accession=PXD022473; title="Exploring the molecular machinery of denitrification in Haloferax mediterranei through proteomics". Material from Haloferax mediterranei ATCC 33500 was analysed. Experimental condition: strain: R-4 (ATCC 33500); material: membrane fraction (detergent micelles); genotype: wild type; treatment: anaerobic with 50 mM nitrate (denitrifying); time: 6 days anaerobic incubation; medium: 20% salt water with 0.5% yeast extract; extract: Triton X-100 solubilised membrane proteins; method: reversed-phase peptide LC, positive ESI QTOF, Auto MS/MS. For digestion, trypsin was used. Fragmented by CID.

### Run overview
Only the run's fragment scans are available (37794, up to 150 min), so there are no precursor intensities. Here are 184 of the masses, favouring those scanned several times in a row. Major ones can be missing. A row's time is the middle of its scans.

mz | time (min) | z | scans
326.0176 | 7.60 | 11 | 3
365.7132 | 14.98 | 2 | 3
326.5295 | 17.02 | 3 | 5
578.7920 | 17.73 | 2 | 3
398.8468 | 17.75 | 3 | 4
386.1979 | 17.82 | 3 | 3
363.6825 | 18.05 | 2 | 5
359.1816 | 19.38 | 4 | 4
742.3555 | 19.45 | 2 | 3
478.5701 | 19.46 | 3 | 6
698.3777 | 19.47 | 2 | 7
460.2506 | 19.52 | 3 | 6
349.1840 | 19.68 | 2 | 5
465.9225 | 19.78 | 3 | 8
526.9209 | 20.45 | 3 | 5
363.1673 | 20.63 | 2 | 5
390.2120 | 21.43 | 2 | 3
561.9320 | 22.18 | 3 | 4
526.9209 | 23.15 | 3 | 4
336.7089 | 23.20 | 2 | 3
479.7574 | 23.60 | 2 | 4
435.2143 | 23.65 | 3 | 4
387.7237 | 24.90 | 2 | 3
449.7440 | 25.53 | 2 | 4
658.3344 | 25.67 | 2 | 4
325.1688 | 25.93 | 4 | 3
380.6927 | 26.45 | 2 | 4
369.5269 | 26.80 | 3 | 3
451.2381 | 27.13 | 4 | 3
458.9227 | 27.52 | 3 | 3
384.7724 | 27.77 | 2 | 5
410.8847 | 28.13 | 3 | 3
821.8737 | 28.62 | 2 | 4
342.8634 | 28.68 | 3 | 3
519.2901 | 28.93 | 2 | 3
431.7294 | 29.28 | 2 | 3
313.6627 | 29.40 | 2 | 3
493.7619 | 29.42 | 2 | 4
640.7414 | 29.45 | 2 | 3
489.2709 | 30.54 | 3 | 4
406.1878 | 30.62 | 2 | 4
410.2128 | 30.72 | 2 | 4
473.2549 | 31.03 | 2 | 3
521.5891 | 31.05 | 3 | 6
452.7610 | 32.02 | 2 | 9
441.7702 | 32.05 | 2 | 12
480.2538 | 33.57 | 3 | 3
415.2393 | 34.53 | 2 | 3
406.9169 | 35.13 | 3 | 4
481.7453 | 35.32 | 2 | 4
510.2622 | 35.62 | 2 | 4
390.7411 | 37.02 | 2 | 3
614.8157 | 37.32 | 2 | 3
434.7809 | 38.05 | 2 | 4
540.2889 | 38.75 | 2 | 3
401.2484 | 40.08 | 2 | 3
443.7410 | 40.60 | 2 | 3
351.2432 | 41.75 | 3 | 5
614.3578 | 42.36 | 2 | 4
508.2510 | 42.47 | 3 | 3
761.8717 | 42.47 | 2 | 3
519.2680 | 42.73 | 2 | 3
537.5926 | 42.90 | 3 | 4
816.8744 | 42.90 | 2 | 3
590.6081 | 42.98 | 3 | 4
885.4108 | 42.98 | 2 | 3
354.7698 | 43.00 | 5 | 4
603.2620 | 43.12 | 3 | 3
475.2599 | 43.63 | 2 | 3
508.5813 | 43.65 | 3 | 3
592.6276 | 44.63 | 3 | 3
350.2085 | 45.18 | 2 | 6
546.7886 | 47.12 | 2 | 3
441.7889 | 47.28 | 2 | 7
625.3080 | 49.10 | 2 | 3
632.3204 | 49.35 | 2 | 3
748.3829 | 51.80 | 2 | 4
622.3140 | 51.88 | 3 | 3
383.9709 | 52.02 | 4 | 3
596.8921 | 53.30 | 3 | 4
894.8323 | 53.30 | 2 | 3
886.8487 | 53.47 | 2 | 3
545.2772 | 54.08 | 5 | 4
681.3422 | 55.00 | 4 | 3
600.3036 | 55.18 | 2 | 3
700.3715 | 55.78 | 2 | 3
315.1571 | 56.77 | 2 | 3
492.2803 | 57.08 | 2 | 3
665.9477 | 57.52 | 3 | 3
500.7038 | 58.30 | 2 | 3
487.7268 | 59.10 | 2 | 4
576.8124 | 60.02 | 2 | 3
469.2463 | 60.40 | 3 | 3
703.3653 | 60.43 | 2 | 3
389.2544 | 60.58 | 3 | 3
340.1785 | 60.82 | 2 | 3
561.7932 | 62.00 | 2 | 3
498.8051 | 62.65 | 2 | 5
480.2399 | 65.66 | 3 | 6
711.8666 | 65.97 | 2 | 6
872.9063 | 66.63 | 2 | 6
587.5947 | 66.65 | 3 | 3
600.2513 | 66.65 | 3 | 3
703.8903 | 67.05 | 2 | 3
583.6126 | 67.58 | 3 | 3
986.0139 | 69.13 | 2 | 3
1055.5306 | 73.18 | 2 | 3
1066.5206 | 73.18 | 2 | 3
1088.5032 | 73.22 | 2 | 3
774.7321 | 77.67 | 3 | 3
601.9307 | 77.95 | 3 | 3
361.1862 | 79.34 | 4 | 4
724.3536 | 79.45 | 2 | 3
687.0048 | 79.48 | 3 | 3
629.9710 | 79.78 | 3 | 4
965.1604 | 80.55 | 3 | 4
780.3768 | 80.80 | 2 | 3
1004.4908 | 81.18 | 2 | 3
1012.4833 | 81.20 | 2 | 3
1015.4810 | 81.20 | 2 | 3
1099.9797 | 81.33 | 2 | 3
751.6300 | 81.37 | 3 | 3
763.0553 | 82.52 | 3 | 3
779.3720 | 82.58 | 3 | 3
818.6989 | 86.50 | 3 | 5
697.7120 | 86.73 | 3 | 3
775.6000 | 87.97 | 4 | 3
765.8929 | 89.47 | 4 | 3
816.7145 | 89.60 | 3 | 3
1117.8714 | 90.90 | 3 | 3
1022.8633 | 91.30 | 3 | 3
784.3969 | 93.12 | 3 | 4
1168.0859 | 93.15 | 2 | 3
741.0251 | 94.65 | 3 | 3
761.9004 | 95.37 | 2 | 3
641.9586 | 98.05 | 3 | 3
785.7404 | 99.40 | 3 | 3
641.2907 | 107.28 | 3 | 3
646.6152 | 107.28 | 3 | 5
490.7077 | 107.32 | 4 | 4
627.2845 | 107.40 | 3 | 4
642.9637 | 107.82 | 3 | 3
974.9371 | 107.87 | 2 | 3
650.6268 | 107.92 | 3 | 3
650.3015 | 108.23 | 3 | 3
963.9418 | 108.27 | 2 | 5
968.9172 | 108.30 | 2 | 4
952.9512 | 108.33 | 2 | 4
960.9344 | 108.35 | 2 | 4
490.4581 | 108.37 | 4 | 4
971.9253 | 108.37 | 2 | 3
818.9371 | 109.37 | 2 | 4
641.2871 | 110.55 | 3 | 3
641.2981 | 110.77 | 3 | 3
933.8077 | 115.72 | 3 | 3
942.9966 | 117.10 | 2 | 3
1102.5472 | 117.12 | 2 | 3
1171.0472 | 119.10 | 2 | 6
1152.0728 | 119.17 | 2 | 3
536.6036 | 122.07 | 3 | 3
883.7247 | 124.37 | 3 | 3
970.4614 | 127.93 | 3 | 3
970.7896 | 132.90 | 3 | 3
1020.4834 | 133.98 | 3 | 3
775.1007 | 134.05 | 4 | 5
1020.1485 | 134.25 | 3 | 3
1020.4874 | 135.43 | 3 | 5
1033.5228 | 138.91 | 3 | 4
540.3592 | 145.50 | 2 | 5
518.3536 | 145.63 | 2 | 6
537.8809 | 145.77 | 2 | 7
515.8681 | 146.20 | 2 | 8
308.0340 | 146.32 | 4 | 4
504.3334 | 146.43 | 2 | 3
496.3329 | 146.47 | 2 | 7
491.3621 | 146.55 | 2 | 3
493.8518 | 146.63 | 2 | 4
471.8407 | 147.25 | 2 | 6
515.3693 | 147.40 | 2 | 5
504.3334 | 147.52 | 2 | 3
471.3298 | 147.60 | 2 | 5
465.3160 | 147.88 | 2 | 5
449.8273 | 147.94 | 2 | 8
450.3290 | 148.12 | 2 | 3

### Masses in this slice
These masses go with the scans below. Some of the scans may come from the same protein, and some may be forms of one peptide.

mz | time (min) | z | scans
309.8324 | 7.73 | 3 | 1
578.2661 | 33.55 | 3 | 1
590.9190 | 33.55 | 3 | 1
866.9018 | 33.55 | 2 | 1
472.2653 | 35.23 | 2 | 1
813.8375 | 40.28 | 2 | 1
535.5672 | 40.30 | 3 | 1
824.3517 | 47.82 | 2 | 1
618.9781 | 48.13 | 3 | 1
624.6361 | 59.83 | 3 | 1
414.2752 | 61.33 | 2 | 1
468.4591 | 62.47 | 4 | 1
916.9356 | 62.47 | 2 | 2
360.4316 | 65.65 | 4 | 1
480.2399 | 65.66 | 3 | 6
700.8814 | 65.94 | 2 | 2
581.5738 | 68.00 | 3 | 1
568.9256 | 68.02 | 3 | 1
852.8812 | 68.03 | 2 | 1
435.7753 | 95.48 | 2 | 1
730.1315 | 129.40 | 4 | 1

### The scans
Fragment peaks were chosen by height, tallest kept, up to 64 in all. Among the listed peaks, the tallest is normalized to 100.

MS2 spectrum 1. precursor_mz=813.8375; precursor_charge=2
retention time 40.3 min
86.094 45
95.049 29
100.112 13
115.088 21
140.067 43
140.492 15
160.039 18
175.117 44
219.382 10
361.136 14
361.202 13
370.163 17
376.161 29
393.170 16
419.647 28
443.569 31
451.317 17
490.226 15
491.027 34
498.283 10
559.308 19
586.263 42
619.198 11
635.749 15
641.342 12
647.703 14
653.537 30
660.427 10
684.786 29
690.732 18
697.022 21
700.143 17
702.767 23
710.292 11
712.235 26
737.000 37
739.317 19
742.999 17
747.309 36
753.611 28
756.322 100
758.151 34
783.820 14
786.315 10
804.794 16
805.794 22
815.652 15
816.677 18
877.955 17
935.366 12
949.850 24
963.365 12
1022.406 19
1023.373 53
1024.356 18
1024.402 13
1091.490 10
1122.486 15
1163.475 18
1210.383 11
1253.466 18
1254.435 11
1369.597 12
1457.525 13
Candidates:
1) DQLPESESDENWR with a sodium ion in place of a proton (+21.982 Da); the site is not settled, probable
Protein: DUF2267 domain-containing protein (HFX_1777, I3R5H2)
Identified fragments: 756.32 is y12²⁺, 1023.37 is b9, 86.09 is imm(L/I), 175.12 is y1, 586.26 is y4-H2O, 747.31 is y12-H2O²⁺, 1022.41 is y8, 1253.47 is y10-NH3, 490.23 is internal-QLPE[Cation:Na], 635.75 is y10²⁺, 361.20 is y2, 935.37 is y7

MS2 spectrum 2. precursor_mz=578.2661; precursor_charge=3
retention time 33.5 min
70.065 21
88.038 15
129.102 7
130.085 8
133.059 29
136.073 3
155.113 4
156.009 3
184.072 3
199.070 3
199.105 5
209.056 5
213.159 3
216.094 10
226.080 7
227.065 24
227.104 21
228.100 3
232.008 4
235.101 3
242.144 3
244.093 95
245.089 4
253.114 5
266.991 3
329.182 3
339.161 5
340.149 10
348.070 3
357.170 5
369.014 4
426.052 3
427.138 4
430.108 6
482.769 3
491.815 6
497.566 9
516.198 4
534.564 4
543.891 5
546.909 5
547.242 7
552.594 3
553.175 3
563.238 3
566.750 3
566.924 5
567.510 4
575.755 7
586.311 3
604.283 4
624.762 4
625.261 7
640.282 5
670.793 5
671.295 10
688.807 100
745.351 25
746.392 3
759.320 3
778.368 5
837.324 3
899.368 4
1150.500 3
Candidates:
1) DQLPESESDENWRK, probable
Protein: DUF2267 domain-containing protein (HFX_1777, I3R5H2)
Identified fragments: 688.81 is y11²⁺, 244.09 is b2, 745.35 is y12²⁺, 227.07 is b2-NH3, 70.07 is imm(P), 227.10 is internal-PE, 88.04 is a1, 216.09 is a2, 340.15 is b3-NH3, 130.09 is y1-NH3, 575.76 is y9²⁺, 226.08 is b2-H2O, 129.10 is y1-H2O, 640.28 is y10²⁺, 339.16 is b3-H2O, 1150.50 is y9, 329.18 is a3, 566.75 is y9-H2O²⁺, 586.31 is y4-NH3

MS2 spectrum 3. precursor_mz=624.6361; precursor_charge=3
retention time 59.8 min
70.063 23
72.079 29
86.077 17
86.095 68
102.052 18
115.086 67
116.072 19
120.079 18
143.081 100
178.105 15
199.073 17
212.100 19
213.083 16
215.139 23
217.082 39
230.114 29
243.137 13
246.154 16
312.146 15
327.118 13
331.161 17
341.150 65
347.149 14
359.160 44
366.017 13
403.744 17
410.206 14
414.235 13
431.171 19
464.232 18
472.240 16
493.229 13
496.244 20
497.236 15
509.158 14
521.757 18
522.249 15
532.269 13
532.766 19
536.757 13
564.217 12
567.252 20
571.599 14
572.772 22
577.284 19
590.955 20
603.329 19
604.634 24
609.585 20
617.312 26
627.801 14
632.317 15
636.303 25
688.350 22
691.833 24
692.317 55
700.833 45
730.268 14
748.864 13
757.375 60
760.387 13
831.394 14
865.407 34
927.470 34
Candidates:
1) [Carbamyl]-VSEIEQTDPAAAAYHAR, probable
Protein: DUF2267 domain-containing protein (HFX_1777, I3R5H2)
Identified fragments: 143.08 is b1, 86.10 is imm(L/I), 115.09 is a1, 341.15 is b3-H2O, 757.38 is y14²⁺, 692.32 is y13-NH3²⁺, 700.83 is y13²⁺, 359.16 is b3, 217.08 is internal-SE, 865.41 is y16²⁺, 927.47 is y9, 230.11 is b2, 72.08 is imm(V), 617.31 is y5, 636.30 is y12²⁺, 691.83 is y13-H2O²⁺, 70.06 is imm(P), 688.35 is y6, 212.10 is b2-H2O, 521.76 is y10²⁺, 331.16 is a3, 246.15 is y2, 472.24 is b4, 627.80 is y12-NH3²⁺, 748.86 is y14-NH3²⁺

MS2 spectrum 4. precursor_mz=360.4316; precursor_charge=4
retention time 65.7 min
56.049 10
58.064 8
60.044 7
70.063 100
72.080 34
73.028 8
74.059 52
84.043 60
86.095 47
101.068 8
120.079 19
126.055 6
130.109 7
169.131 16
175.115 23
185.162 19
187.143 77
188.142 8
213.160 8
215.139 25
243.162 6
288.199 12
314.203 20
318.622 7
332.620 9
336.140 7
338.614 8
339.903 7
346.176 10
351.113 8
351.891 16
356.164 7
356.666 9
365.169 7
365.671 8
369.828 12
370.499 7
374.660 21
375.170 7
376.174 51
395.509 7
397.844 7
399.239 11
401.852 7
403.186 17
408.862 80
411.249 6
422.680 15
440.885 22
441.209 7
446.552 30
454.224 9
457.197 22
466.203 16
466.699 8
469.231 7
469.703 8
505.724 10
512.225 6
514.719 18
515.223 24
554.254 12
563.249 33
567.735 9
Candidates:
1) TLVPPSDFQQLR with a calcium ion in place of two protons (+37.947 Da) (unlocalised), probable
Protein: DUF2267 domain-containing protein (HFX_1777, I3R5H2)
Identified fragments: 70.06 is imm(P), 187.14 is a2, 84.04 is imm(Q-NH3), 74.06 is a1, 86.10 is imm(L/I), 72.08 is imm(V), 563.25 is y9²⁺, 215.14 is b2, 175.12 is y1, 457.20 is y7-H2O²⁺, 314.20 is b3, 120.08 is imm(F), 514.72 is y8²⁺, 466.20 is y7²⁺, 422.68 is y6²⁺, 288.20 is y2, 554.25 is y9-H2O²⁺, 399.24 is y3-NH3, 505.72 is y8-H2O²⁺, 356.16 is p-NH3⁴⁺, 60.04 is imm(S), 411.25 is b4

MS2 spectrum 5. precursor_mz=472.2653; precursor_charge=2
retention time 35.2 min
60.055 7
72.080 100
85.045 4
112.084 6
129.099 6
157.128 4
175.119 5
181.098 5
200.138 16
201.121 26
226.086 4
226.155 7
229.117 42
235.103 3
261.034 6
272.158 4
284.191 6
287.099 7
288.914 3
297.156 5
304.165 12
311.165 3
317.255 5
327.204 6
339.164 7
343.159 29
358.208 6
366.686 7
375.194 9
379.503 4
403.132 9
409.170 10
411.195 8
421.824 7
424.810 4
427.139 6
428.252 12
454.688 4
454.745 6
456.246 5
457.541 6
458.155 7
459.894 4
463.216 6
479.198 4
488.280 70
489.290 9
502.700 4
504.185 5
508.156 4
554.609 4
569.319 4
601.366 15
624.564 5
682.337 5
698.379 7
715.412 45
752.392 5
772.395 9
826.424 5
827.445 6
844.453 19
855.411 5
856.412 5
Candidates:
1) VENIIAER, secure
Protein: Acyl carrier protein (acpP, I3RBD3)
Identified fragments: 72.08 is imm(V), 488.28 is y4, 715.41 is y6, 229.12 is b2, 343.16 is b3, 201.12 is a2, 844.45 is y7, 601.37 is y5, 428.25 is a4, 304.17 is y2, 375.19 is y3, 698.38 is y6-NH3, 358.21 is y6²⁺, 752.39 is b7-NH3, 175.12 is y1, 456.25 is b4, 569.32 is b5

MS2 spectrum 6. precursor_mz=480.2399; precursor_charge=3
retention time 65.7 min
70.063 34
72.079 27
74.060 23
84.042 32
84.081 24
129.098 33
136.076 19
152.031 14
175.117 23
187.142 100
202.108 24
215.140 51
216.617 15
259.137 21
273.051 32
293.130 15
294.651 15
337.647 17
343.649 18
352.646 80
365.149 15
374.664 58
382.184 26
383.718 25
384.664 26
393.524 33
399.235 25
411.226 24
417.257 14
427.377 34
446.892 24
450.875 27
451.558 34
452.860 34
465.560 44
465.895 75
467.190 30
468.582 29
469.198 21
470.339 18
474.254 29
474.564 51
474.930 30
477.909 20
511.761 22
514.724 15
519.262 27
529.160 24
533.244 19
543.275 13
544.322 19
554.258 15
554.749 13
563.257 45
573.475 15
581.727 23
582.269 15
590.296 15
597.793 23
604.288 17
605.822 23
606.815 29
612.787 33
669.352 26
Candidates:
1) TLVPPSDFQQLR with a calcium ion in place of two protons (+37.947 Da); the site is not settled, uncertain
Protein: DUF2267 domain-containing protein (HFX_1777, I3R5H2), if the peptide is right
Identified fragments: 187.14 is a2, 474.56 is p-NH3³⁺, 215.14 is b2, 563.26 is y9²⁺, 70.06 is imm(P), 612.79 is y10²⁺, 72.08 is imm(V), 399.24 is y3-NH3, 74.06 is a1, 175.12 is y1, 544.32 is y4, 554.26 is y9-H2O²⁺, 514.72 is y8²⁺, 554.75 is y9-NH3²⁺

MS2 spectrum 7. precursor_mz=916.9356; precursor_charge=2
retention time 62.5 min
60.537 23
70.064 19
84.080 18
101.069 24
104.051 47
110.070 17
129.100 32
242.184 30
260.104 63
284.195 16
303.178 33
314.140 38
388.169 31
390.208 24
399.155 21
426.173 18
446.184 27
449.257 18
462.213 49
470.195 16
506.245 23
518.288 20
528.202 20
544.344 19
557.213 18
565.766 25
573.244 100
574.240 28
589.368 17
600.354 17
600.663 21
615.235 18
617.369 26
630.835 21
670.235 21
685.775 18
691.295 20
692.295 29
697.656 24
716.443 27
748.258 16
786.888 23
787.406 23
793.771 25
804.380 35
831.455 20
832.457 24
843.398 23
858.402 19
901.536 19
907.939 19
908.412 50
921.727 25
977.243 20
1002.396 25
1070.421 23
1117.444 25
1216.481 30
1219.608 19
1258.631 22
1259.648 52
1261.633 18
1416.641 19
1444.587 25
Candidates:
1) KLFEVVDSGGWSEHNE, secure
Protein: DUF2267 domain-containing protein (HFX_1777, I3R5H2)
Identified fragments: 908.41 is p-NH3²⁺, 1216.48 is y11, 242.18 is b2, 716.44 is b6, 617.37 is b5, 1444.59 is y13, 1002.40 is y9, 843.40 is b15²⁺, 399.16 is y3, 831.46 is b7, 528.20 is y4, 518.29 is b4, 84.08 is imm(K-NH3), 615.24 is y5, 110.07 is imm(H), 589.37 is a5
Probably co-isolated: MQQGQPMIILGEDSQR/2 at m/z 915.95, with 260.10 is b2, 303.18 is y2, 390.21 is y3, 573.24 is b5, 691.30 is y6, 804.38 is y7, 1258.63 is y11

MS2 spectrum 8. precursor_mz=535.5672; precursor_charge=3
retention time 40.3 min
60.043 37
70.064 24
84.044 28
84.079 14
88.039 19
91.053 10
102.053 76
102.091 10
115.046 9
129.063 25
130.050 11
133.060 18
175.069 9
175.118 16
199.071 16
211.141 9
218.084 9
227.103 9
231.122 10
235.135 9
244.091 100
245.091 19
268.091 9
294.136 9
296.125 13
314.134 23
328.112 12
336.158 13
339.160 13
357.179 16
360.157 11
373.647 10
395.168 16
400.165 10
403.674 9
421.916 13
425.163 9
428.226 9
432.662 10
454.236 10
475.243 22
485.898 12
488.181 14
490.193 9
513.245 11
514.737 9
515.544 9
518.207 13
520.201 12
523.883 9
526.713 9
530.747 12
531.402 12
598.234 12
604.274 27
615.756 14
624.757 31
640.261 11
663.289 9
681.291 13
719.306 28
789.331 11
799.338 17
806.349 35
Against scan 2, this peptide measures about 128.10 Da lighter. Shared peaks include that scan's b2. Shifted by that mass, divided by the ion's charge: that scan's y11²⁺ to 624.76 (y10²⁺ here), y12²⁺ to 681.29 (y11²⁺ here).
Candidates:
1) DQLPESESDENWR, secure
Protein: DUF2267 domain-containing protein (HFX_1777, I3R5H2)
Identified fragments: 244.09 is b2, 102.05 is imm(E), 60.04 is imm(S), 806.35 is y6, 624.76 is y10²⁺, 84.04 is imm(E-H2O), 719.31 is y5, 604.27 is y4, 70.06 is imm(P), 314.13 is internal-PES, 475.24 is y3, 88.04 is a1, 799.34 is b7, 175.12 is y1, 395.17 is y6-NH3²⁺, 357.18 is b3, 615.76 is y10-H2O²⁺, 681.29 is y11²⁺, 339.16 is b3-H2O, 789.33 is y6-NH3, 360.16 is y5²⁺, 454.24 is b4, 211.14 is internal-LP, 403.67 is y6²⁺, 294.14 is y4-NH3²⁺, 227.10 is internal-PE

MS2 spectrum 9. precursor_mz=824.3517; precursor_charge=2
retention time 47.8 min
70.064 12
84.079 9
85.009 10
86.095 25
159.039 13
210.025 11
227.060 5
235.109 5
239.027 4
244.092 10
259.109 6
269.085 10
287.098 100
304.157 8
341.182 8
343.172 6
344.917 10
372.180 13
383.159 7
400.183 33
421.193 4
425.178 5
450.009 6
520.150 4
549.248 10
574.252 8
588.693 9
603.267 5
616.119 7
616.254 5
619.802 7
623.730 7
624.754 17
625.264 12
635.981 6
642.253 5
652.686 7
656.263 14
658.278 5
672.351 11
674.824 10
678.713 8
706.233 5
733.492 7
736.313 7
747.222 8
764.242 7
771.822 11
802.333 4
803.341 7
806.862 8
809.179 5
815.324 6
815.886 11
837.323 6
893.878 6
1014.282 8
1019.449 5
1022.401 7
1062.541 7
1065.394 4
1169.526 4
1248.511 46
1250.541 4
Candidates:
1) [Carbamyl]-DQLPESESDENWR, outside chance
Protein: DUF2267 domain-containing protein (HFX_1777, I3R5H2), if the peptide is right
Identified fragments: 287.10 is b2, 1248.51 is y10, 400.18 is b3, 86.10 is imm(L/I), 624.75 is y10²⁺, 159.04 is b1, 70.06 is imm(P), 269.09 is b2-H2O, 244.09 is internal-EN, 383.16 is b3-NH3, 1022.40 is y8, 736.31 is y12-H2O²⁺, 259.11 is a2, 616.25 is y10-NH3²⁺

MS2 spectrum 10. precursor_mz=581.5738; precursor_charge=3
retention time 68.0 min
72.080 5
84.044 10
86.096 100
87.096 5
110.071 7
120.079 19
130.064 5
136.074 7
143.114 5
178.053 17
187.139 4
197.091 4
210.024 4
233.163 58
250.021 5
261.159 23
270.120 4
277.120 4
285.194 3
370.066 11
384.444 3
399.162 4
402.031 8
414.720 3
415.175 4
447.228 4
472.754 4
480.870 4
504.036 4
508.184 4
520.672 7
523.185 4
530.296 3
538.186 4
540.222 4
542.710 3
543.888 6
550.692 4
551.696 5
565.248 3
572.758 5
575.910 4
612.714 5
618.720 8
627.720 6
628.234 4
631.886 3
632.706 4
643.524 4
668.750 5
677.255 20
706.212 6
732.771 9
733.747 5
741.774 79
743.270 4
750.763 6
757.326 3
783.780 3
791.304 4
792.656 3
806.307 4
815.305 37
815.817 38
Candidates: not identified

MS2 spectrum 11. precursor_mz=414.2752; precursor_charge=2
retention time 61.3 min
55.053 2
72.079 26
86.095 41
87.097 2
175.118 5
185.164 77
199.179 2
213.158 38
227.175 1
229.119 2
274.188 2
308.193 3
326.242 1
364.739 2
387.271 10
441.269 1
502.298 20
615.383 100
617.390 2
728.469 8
Candidates:
1) VIIDLVR, secure
Protein: DUF2267 domain-containing protein (HFX_1777, I3R5H2)
Identified fragments: 615.38 is y5, 185.16 is a2, 86.10 is imm(L/I), 213.16 is b2, 72.08 is imm(V), 502.30 is y4, 387.27 is y3, 728.47 is y6, 175.12 is y1, 308.19 is y5²⁺, 274.19 is y2, 364.74 is y6²⁺, 199.18 is internal-II-CO, 229.12 is internal-ID, 441.27 is b4, 227.18 is internal-II, 326.24 is b3

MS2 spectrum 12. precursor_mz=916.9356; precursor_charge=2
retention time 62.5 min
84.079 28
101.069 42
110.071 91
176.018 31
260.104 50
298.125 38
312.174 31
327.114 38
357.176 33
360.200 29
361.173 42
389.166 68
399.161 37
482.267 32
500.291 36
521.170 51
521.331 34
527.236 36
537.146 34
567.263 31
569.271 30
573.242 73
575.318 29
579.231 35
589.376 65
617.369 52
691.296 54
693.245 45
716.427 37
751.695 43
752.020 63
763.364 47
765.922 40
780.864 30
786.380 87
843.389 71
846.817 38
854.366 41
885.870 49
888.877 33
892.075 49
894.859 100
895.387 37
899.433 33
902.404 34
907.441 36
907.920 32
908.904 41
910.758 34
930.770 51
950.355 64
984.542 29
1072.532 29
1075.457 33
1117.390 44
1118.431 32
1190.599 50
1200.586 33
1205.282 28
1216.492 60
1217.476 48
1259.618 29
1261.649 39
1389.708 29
The same precursor as scan 7 and at about the same time. Recurring here: that scan's b5, b6, b15²⁺, y3 and y11.
Candidates:
1) KLFEVVDSGGWSEHNE, probable
Protein: DUF2267 domain-containing protein (HFX_1777, I3R5H2)
Identified fragments: 110.07 is imm(H), 786.38 is b14²⁺, 843.39 is b15²⁺, 1216.49 is y11, 617.37 is b5, 399.16 is y3, 716.43 is b6, 500.29 is b4-H2O, 1200.59 is b11-H2O, 907.92 is p-H2O²⁺

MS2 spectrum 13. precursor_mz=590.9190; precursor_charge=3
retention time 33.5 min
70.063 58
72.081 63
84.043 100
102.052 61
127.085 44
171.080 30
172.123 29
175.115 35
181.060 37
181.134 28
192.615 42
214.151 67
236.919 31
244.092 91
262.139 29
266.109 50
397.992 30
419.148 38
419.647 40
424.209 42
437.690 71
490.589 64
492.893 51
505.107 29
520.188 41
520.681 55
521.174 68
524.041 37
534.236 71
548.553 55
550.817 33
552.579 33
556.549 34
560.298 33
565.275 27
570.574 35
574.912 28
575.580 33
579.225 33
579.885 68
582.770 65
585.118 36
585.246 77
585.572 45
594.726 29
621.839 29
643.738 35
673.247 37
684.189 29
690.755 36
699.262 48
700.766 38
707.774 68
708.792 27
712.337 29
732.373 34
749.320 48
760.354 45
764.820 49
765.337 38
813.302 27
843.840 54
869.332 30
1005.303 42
Candidates:
1) DQLPESESDENWRK plus a potassium ion in place of a proton (+37.956 Da), site not determined, uncertain
Protein: DUF2267 domain-containing protein (HFX_1777, I3R5H2), if the peptide is right
Identified fragments: 84.04 is imm(E-H2O), 244.09 is b2, 585.25 is p-NH3³⁺, 707.77 is y11²⁺, 70.06 is imm(P), 699.26 is y11-NH3²⁺, 424.21 is y6²⁺, 732.37 is y5, 594.73 is y9²⁺

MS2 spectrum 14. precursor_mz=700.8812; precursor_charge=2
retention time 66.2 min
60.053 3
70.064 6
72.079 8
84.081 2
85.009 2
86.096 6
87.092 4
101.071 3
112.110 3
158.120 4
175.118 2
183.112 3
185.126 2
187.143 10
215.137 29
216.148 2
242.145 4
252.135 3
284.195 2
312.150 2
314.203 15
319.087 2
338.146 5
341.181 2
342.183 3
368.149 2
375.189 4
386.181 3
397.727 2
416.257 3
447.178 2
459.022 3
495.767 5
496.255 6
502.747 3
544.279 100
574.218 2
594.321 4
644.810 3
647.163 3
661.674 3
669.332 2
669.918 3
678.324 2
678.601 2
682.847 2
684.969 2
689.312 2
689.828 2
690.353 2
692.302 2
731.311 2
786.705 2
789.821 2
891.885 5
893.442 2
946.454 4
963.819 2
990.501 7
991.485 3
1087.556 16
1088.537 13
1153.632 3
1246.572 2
Compared with scan 4, the neutral mass is about 37.95 Da lighter. The peaks in common include scan 4's b2, b3 and y1. Shifted by that mass, divided by the ion's charge: scan 4's y9²⁺ to 544.28.
Candidates:
1) TLVPPSDFQQLR, secure
Protein: DUF2267 domain-containing protein (HFX_1777, I3R5H2)
Identified fragments: 544.28 is y9²⁺, 215.14 is b2, 1087.56 is y9, 314.20 is b3, 187.14 is a2, 72.08 is imm(V), 990.50 is y8, 86.10 is imm(L/I), 70.06 is imm(P), 101.07 is imm(Q), 416.26 is y3, 175.12 is y1, 893.44 is y7

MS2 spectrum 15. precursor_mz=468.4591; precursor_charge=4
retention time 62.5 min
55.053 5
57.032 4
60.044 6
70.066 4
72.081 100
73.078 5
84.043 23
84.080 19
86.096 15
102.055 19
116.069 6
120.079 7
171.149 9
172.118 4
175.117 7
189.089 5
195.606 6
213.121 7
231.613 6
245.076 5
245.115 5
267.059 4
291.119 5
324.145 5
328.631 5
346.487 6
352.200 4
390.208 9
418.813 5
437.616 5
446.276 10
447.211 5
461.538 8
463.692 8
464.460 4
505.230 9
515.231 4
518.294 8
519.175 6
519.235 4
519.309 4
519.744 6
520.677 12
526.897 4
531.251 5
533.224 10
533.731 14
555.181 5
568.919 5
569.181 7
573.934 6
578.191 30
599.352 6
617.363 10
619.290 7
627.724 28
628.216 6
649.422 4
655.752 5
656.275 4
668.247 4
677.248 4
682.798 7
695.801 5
Candidates:
1) KLFEVVDSGGWSEHNE with a potassium ion in place of a proton (+37.956 Da) (unlocalised), outside chance
Protein: DUF2267 domain-containing protein (HFX_1777, I3R5H2), if the peptide is right
Identified fragments: 72.08 is imm(V), 578.19 is y10²⁺, 627.72 is y11²⁺, 84.04 is imm(E-H2O), 102.06 is imm(E), 84.08 is imm(K-NH3), 86.10 is imm(L/I), 520.68 is y9²⁺, 617.36 is b5, 518.29 is b4, 569.18 is y10-H2O²⁺, 120.08 is imm(F), 60.04 is imm(S), 599.35 is b5-H2O, 245.08 is y2-NH3, 677.25 is y12²⁺, 668.25 is y12-H2O²⁺

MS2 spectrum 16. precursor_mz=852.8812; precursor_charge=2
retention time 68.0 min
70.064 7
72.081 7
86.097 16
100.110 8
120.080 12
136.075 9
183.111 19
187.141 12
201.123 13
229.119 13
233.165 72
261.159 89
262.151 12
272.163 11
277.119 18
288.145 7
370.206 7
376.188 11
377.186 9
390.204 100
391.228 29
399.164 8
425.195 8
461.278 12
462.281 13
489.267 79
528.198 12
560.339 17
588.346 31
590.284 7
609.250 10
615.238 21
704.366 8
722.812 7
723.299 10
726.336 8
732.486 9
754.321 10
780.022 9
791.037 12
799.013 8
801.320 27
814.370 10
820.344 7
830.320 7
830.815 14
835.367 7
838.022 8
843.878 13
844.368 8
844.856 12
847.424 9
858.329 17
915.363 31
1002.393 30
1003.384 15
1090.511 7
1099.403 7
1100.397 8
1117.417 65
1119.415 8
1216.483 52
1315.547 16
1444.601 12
Compared with scan 7, the neutral mass is about 128.11 Da lighter. The peaks in common include that scan's y3, y4, y5, y9, y11 and y13. Shifted by that mass: that scan's b5 to 489.27 (b4 here), b6 to 588.35 (b5 here).
Candidates:
1) LFEVVDSGGWSEHNE, secure
Protein: DUF2267 domain-containing protein (HFX_1777, I3R5H2)
Identified fragments: 390.20 is b3, 261.16 is b2, 489.27 is b4, 233.17 is a2, 1117.42 is y10, 1216.48 is y11, 915.36 is y8, 588.35 is b5, 1002.39 is y9, 801.32 is y6, 615.24 is y5, 277.12 is internal-FE, 858.33 is y7, 86.10 is imm(L/I), 1315.55 is y12, 229.12 is internal-EV, 201.12 is internal-EV-CO, 843.88 is p-H2O²⁺, 528.20 is y4, 120.08 is imm(F), 1444.60 is y13, 461.28 is a4, 376.19 is internal-FEV, 847.42 is b8, 844.37 is p-NH3²⁺, 1100.40 is y10-NH3, 399.16 is y3, 1099.40 is y10-H2O, 1090.51 is b10, 72.08 is imm(V), 722.81 is y13²⁺

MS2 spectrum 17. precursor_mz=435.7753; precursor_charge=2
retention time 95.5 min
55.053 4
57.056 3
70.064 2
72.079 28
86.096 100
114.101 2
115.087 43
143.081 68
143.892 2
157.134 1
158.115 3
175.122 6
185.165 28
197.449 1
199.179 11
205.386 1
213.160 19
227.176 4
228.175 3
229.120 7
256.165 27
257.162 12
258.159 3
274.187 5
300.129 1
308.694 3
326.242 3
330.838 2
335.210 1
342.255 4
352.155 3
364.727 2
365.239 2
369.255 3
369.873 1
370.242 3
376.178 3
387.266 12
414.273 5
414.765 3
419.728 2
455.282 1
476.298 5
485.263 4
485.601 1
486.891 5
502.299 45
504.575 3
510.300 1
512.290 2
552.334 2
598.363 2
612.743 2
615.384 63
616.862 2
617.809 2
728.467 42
Relative to scan 11, the neutral mass is about 43.00 Da heavier. Shared peaks include scan 11's y1, y2, y3, y4, y5 and y6. Shifted by that mass: that scan's b2 to 256.17.
Candidates:
1) [Carbamyl]-VIIDLVR, probable
Protein: DUF2267 domain-containing protein (HFX_1777, I3R5H2)
Identified fragments: 86.10 is imm(L/I), 143.08 is b1, 615.38 is y5, 502.30 is y4, 115.09 is a1, 728.47 is y6, 185.17 is internal-LV-CO, 72.08 is imm(V), 256.17 is b2, 213.16 is internal-LV, 257.16 is y2-NH3, 387.27 is y3, 199.18 is internal-II-CO, 229.12 is internal-ID, 175.12 is y1, 274.19 is y2, 227.18 is internal-II, 369.26 is b3, 370.24 is y3-NH3, 228.18 is a2, 598.36 is y5-NH3

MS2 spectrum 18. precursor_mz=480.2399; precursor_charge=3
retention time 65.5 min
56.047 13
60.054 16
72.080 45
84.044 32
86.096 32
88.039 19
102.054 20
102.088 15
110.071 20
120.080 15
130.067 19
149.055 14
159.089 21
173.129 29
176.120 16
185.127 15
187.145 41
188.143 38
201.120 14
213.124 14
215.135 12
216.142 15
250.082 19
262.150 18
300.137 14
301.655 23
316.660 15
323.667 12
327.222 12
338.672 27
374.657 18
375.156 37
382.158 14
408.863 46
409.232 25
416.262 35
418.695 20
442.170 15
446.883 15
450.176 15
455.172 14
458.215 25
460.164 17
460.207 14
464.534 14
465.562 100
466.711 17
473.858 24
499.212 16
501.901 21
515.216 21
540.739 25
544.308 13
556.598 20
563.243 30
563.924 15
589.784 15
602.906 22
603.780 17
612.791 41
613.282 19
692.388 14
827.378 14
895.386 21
Candidates: no confident match

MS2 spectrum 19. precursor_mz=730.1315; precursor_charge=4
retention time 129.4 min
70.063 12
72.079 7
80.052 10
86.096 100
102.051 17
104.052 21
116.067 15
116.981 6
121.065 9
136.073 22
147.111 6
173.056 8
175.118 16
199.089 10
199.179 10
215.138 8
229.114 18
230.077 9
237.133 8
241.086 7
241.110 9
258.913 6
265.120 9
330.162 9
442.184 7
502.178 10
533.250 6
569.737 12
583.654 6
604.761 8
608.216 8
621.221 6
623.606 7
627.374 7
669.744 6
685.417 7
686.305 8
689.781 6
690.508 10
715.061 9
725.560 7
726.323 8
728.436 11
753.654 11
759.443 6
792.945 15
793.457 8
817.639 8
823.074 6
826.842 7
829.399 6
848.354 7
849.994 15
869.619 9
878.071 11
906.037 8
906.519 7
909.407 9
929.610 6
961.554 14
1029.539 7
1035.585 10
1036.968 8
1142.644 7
Candidates: no confident match

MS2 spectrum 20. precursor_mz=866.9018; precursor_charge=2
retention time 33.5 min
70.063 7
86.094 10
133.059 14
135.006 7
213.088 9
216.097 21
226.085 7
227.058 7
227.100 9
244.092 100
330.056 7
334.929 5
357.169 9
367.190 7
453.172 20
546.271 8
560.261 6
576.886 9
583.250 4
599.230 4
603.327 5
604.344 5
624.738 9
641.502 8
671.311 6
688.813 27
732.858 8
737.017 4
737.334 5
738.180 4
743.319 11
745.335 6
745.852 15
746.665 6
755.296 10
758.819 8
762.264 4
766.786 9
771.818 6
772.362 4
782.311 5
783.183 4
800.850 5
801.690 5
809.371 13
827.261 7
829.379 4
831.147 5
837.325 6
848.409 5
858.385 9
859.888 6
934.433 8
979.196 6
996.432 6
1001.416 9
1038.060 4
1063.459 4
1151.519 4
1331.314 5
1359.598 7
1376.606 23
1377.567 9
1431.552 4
The same neutral mass as scan 2, at another charge and at about the same time. Recurring here: that scan's b2, y11²⁺ and y12²⁺.
Candidates:
1) DQLPESESDENWRK, probable
Protein: DUF2267 domain-containing protein (HFX_1777, I3R5H2)
Identified fragments: 244.09 is b2, 688.81 is y11²⁺, 1376.61 is y11, 216.10 is a2, 809.37 is y13²⁺, 86.09 is imm(L/I), 858.39 is p-NH3²⁺, 1001.42 is b9, 227.10 is internal-PE, 934.43 is y7, 226.09 is b2-H2O, 1359.60 is y11-NH3, 70.06 is imm(P), 745.34 is y12²⁺, 800.85 is y13-NH3²⁺, 603.33 is y4, 782.31 is b7-NH3, 829.38 is y6-H2O, 1063.46 is y8

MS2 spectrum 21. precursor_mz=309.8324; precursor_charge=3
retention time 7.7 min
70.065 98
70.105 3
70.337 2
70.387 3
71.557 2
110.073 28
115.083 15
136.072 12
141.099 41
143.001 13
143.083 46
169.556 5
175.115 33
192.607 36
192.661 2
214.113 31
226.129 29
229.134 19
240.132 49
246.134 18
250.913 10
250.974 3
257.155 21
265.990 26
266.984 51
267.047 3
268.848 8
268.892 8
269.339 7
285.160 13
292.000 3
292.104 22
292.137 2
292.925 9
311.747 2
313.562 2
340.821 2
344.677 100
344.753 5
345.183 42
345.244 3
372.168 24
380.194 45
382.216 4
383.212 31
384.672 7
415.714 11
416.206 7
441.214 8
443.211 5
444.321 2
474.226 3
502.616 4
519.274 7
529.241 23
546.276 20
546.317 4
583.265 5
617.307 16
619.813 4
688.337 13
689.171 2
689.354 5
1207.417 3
Candidates:
1) PAAAAYHAR, secure
Protein: DUF2267 domain-containing protein (HFX_1777, I3R5H2)
Identified fragments: 344.68 is y6²⁺, 70.07 is imm(P), 240.13 is b3, 380.19 is y7²⁺, 141.10 is a2, 175.12 is y1, 383.21 is y3, 110.07 is imm(H), 529.24 is y4-NH3, 546.28 is y4, 617.31 is y5, 688.34 is y6, 136.07 is imm(Y), 415.71 is y8²⁺

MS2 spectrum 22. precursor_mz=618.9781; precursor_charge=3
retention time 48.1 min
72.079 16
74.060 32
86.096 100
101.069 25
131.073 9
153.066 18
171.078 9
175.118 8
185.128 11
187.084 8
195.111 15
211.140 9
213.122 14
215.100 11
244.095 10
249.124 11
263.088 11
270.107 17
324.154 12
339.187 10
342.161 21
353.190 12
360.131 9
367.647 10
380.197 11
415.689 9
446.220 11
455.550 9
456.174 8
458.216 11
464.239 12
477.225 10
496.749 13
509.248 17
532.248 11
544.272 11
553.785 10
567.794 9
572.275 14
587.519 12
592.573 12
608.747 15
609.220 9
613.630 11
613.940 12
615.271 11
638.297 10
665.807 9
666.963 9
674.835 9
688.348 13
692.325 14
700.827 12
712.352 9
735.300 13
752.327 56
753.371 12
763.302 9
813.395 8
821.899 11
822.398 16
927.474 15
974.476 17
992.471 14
Relative to scan 3, this peptide measures about 16.97 Da lighter. Recurring here: that scan's y6, y9 and y13²⁺.
Candidates:
1) [Delta:H(2)C(2)]-VSEIEQTDPAAAAYHAR, probable
Protein: DUF2267 domain-containing protein (HFX_1777, I3R5H2)
Identified fragments: 86.10 is imm(L/I), 74.06 is imm(T), 342.16 is b3, 822.40 is y15²⁺ isotope, 72.08 is imm(V), 927.47 is y9, 195.11 is b2-H2O, 572.28 is y11²⁺, 213.12 is b2, 688.35 is y6, 700.83 is y13²⁺, 464.24 is y9²⁺, 324.15 is b3-H2O, 185.13 is a2, 821.90 is y15²⁺, 380.20 is y7²⁺, 712.35 is b6, 813.40 is b7, 175.12 is y1

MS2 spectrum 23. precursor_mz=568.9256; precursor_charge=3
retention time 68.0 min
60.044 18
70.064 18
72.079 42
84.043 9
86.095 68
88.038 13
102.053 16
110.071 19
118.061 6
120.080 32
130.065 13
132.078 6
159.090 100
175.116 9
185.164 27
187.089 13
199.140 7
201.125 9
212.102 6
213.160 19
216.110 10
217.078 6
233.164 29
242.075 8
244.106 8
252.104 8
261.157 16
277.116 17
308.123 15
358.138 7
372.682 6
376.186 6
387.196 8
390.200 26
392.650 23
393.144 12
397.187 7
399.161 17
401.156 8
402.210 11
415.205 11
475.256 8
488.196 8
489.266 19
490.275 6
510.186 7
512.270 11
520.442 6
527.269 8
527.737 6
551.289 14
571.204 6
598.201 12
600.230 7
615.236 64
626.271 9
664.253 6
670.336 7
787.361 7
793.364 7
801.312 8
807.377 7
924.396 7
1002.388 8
Same neutral mass as scan 16, at another charge and at about the same time. The peaks in common include that scan's b2, b3, b4, y3, y5, y6 and y9.
Candidates:
1) LFEVVDSGGWSEHNE, secure
Protein: DUF2267 domain-containing protein (HFX_1777, I3R5H2)
Identified fragments: 159.09 is imm(W), 86.10 is imm(L/I), 615.24 is y5, 72.08 is imm(V), 120.08 is imm(F), 233.16 is a2, 390.20 is b3, 392.65 is y6-NH3²⁺, 489.27 is b4, 110.07 is imm(H), 60.04 is imm(S), 399.16 is y3, 277.12 is internal-FE, 261.16 is b2, 308.12 is y5²⁺, 88.04 is imm(D), 598.20 is y5-NH3, 216.11 is internal-GW-CO, 84.04 is imm(E-H2O), 475.26 is internal-FEVV, 401.16 is y6²⁺, 801.31 is y6, 244.11 is internal-GW, 1002.39 is y9, 600.23 is y11-NH3²⁺, 510.19 is y4-H2O, 376.19 is internal-FEV

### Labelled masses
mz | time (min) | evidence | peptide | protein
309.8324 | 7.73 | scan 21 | PAAAAYHAR | DUF2267 domain-containing protein (I3R5H2)
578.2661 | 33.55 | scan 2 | DQLPESESDENWRK | DUF2267 domain-containing protein (I3R5H2)
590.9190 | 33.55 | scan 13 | DQLPESESDENWRK, carrying a potassium ion in place of a proton (+37.956 Da) at an undetermined site (only a guess) | DUF2267 domain-containing protein (I3R5H2), if the peptide is right
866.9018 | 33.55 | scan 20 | DQLPESESDENWRK | DUF2267 domain-containing protein (I3R5H2)
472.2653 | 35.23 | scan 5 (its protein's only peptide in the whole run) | VENIIAER | acpP (rests on one peptide)
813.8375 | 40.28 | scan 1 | DQLPESESDENWR with a sodium ion in place of a proton (+21.982 Da); the site is not settled | DUF2267 domain-containing protein (I3R5H2)
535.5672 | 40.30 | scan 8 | DQLPESESDENWR | DUF2267 domain-containing protein (I3R5H2)
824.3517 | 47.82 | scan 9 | [Carbamyl]-DQLPESESDENWR (only a guess) | DUF2267 domain-containing protein (I3R5H2), if the peptide is right
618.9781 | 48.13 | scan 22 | [Delta:H(2)C(2)]-VSEIEQTDPAAAAYHAR | DUF2267 domain-containing protein (I3R5H2)
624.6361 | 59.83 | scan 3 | [Carbamyl]-VSEIEQTDPAAAAYHAR | DUF2267 domain-containing protein (I3R5H2)
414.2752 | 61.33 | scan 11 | VIIDLVR | DUF2267 domain-containing protein (I3R5H2)
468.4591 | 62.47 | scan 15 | KLFEVVDSGGWSEHNE with a potassium ion in place of a proton (+37.956 Da); the site is not settled (only a guess) | DUF2267 domain-containing protein (I3R5H2), if the peptide is right
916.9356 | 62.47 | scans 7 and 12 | KLFEVVDSGGWSEHNE | DUF2267 domain-containing protein (I3R5H2)
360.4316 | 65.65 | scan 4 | TLVPPSDFQQLR plus a calcium ion in place of two protons (+37.947 Da), site not determined | DUF2267 domain-containing protein (I3R5H2)
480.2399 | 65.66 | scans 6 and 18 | TLVPPSDFQQLR, carrying a calcium ion in place of two protons (+37.947 Da) at an undetermined site (only a guess) | DUF2267 domain-containing protein (I3R5H2), if the peptide is right
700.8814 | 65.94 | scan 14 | TLVPPSDFQQLR | DUF2267 domain-containing protein (I3R5H2)
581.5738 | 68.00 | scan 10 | unknown | -
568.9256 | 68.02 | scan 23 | LFEVVDSGGWSEHNE | DUF2267 domain-containing protein (I3R5H2)
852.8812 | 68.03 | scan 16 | LFEVVDSGGWSEHNE | DUF2267 domain-containing protein (I3R5H2)
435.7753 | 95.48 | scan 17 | [Carbamyl]-VIIDLVR | DUF2267 domain-containing protein (I3R5H2)
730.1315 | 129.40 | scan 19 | unknown | -

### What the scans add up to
- Scans 1, 2, 3, 4, 7, 8, 11, 12, 14, 16, 17, 20, 21, 22 and 23: 8 peptides of DUF2267 domain-containing protein (HFX_1777, I3R5H2). These scans cover residues 77-141 of its 141 residues. Scans 6, 9, 13 and 15 may belong here too.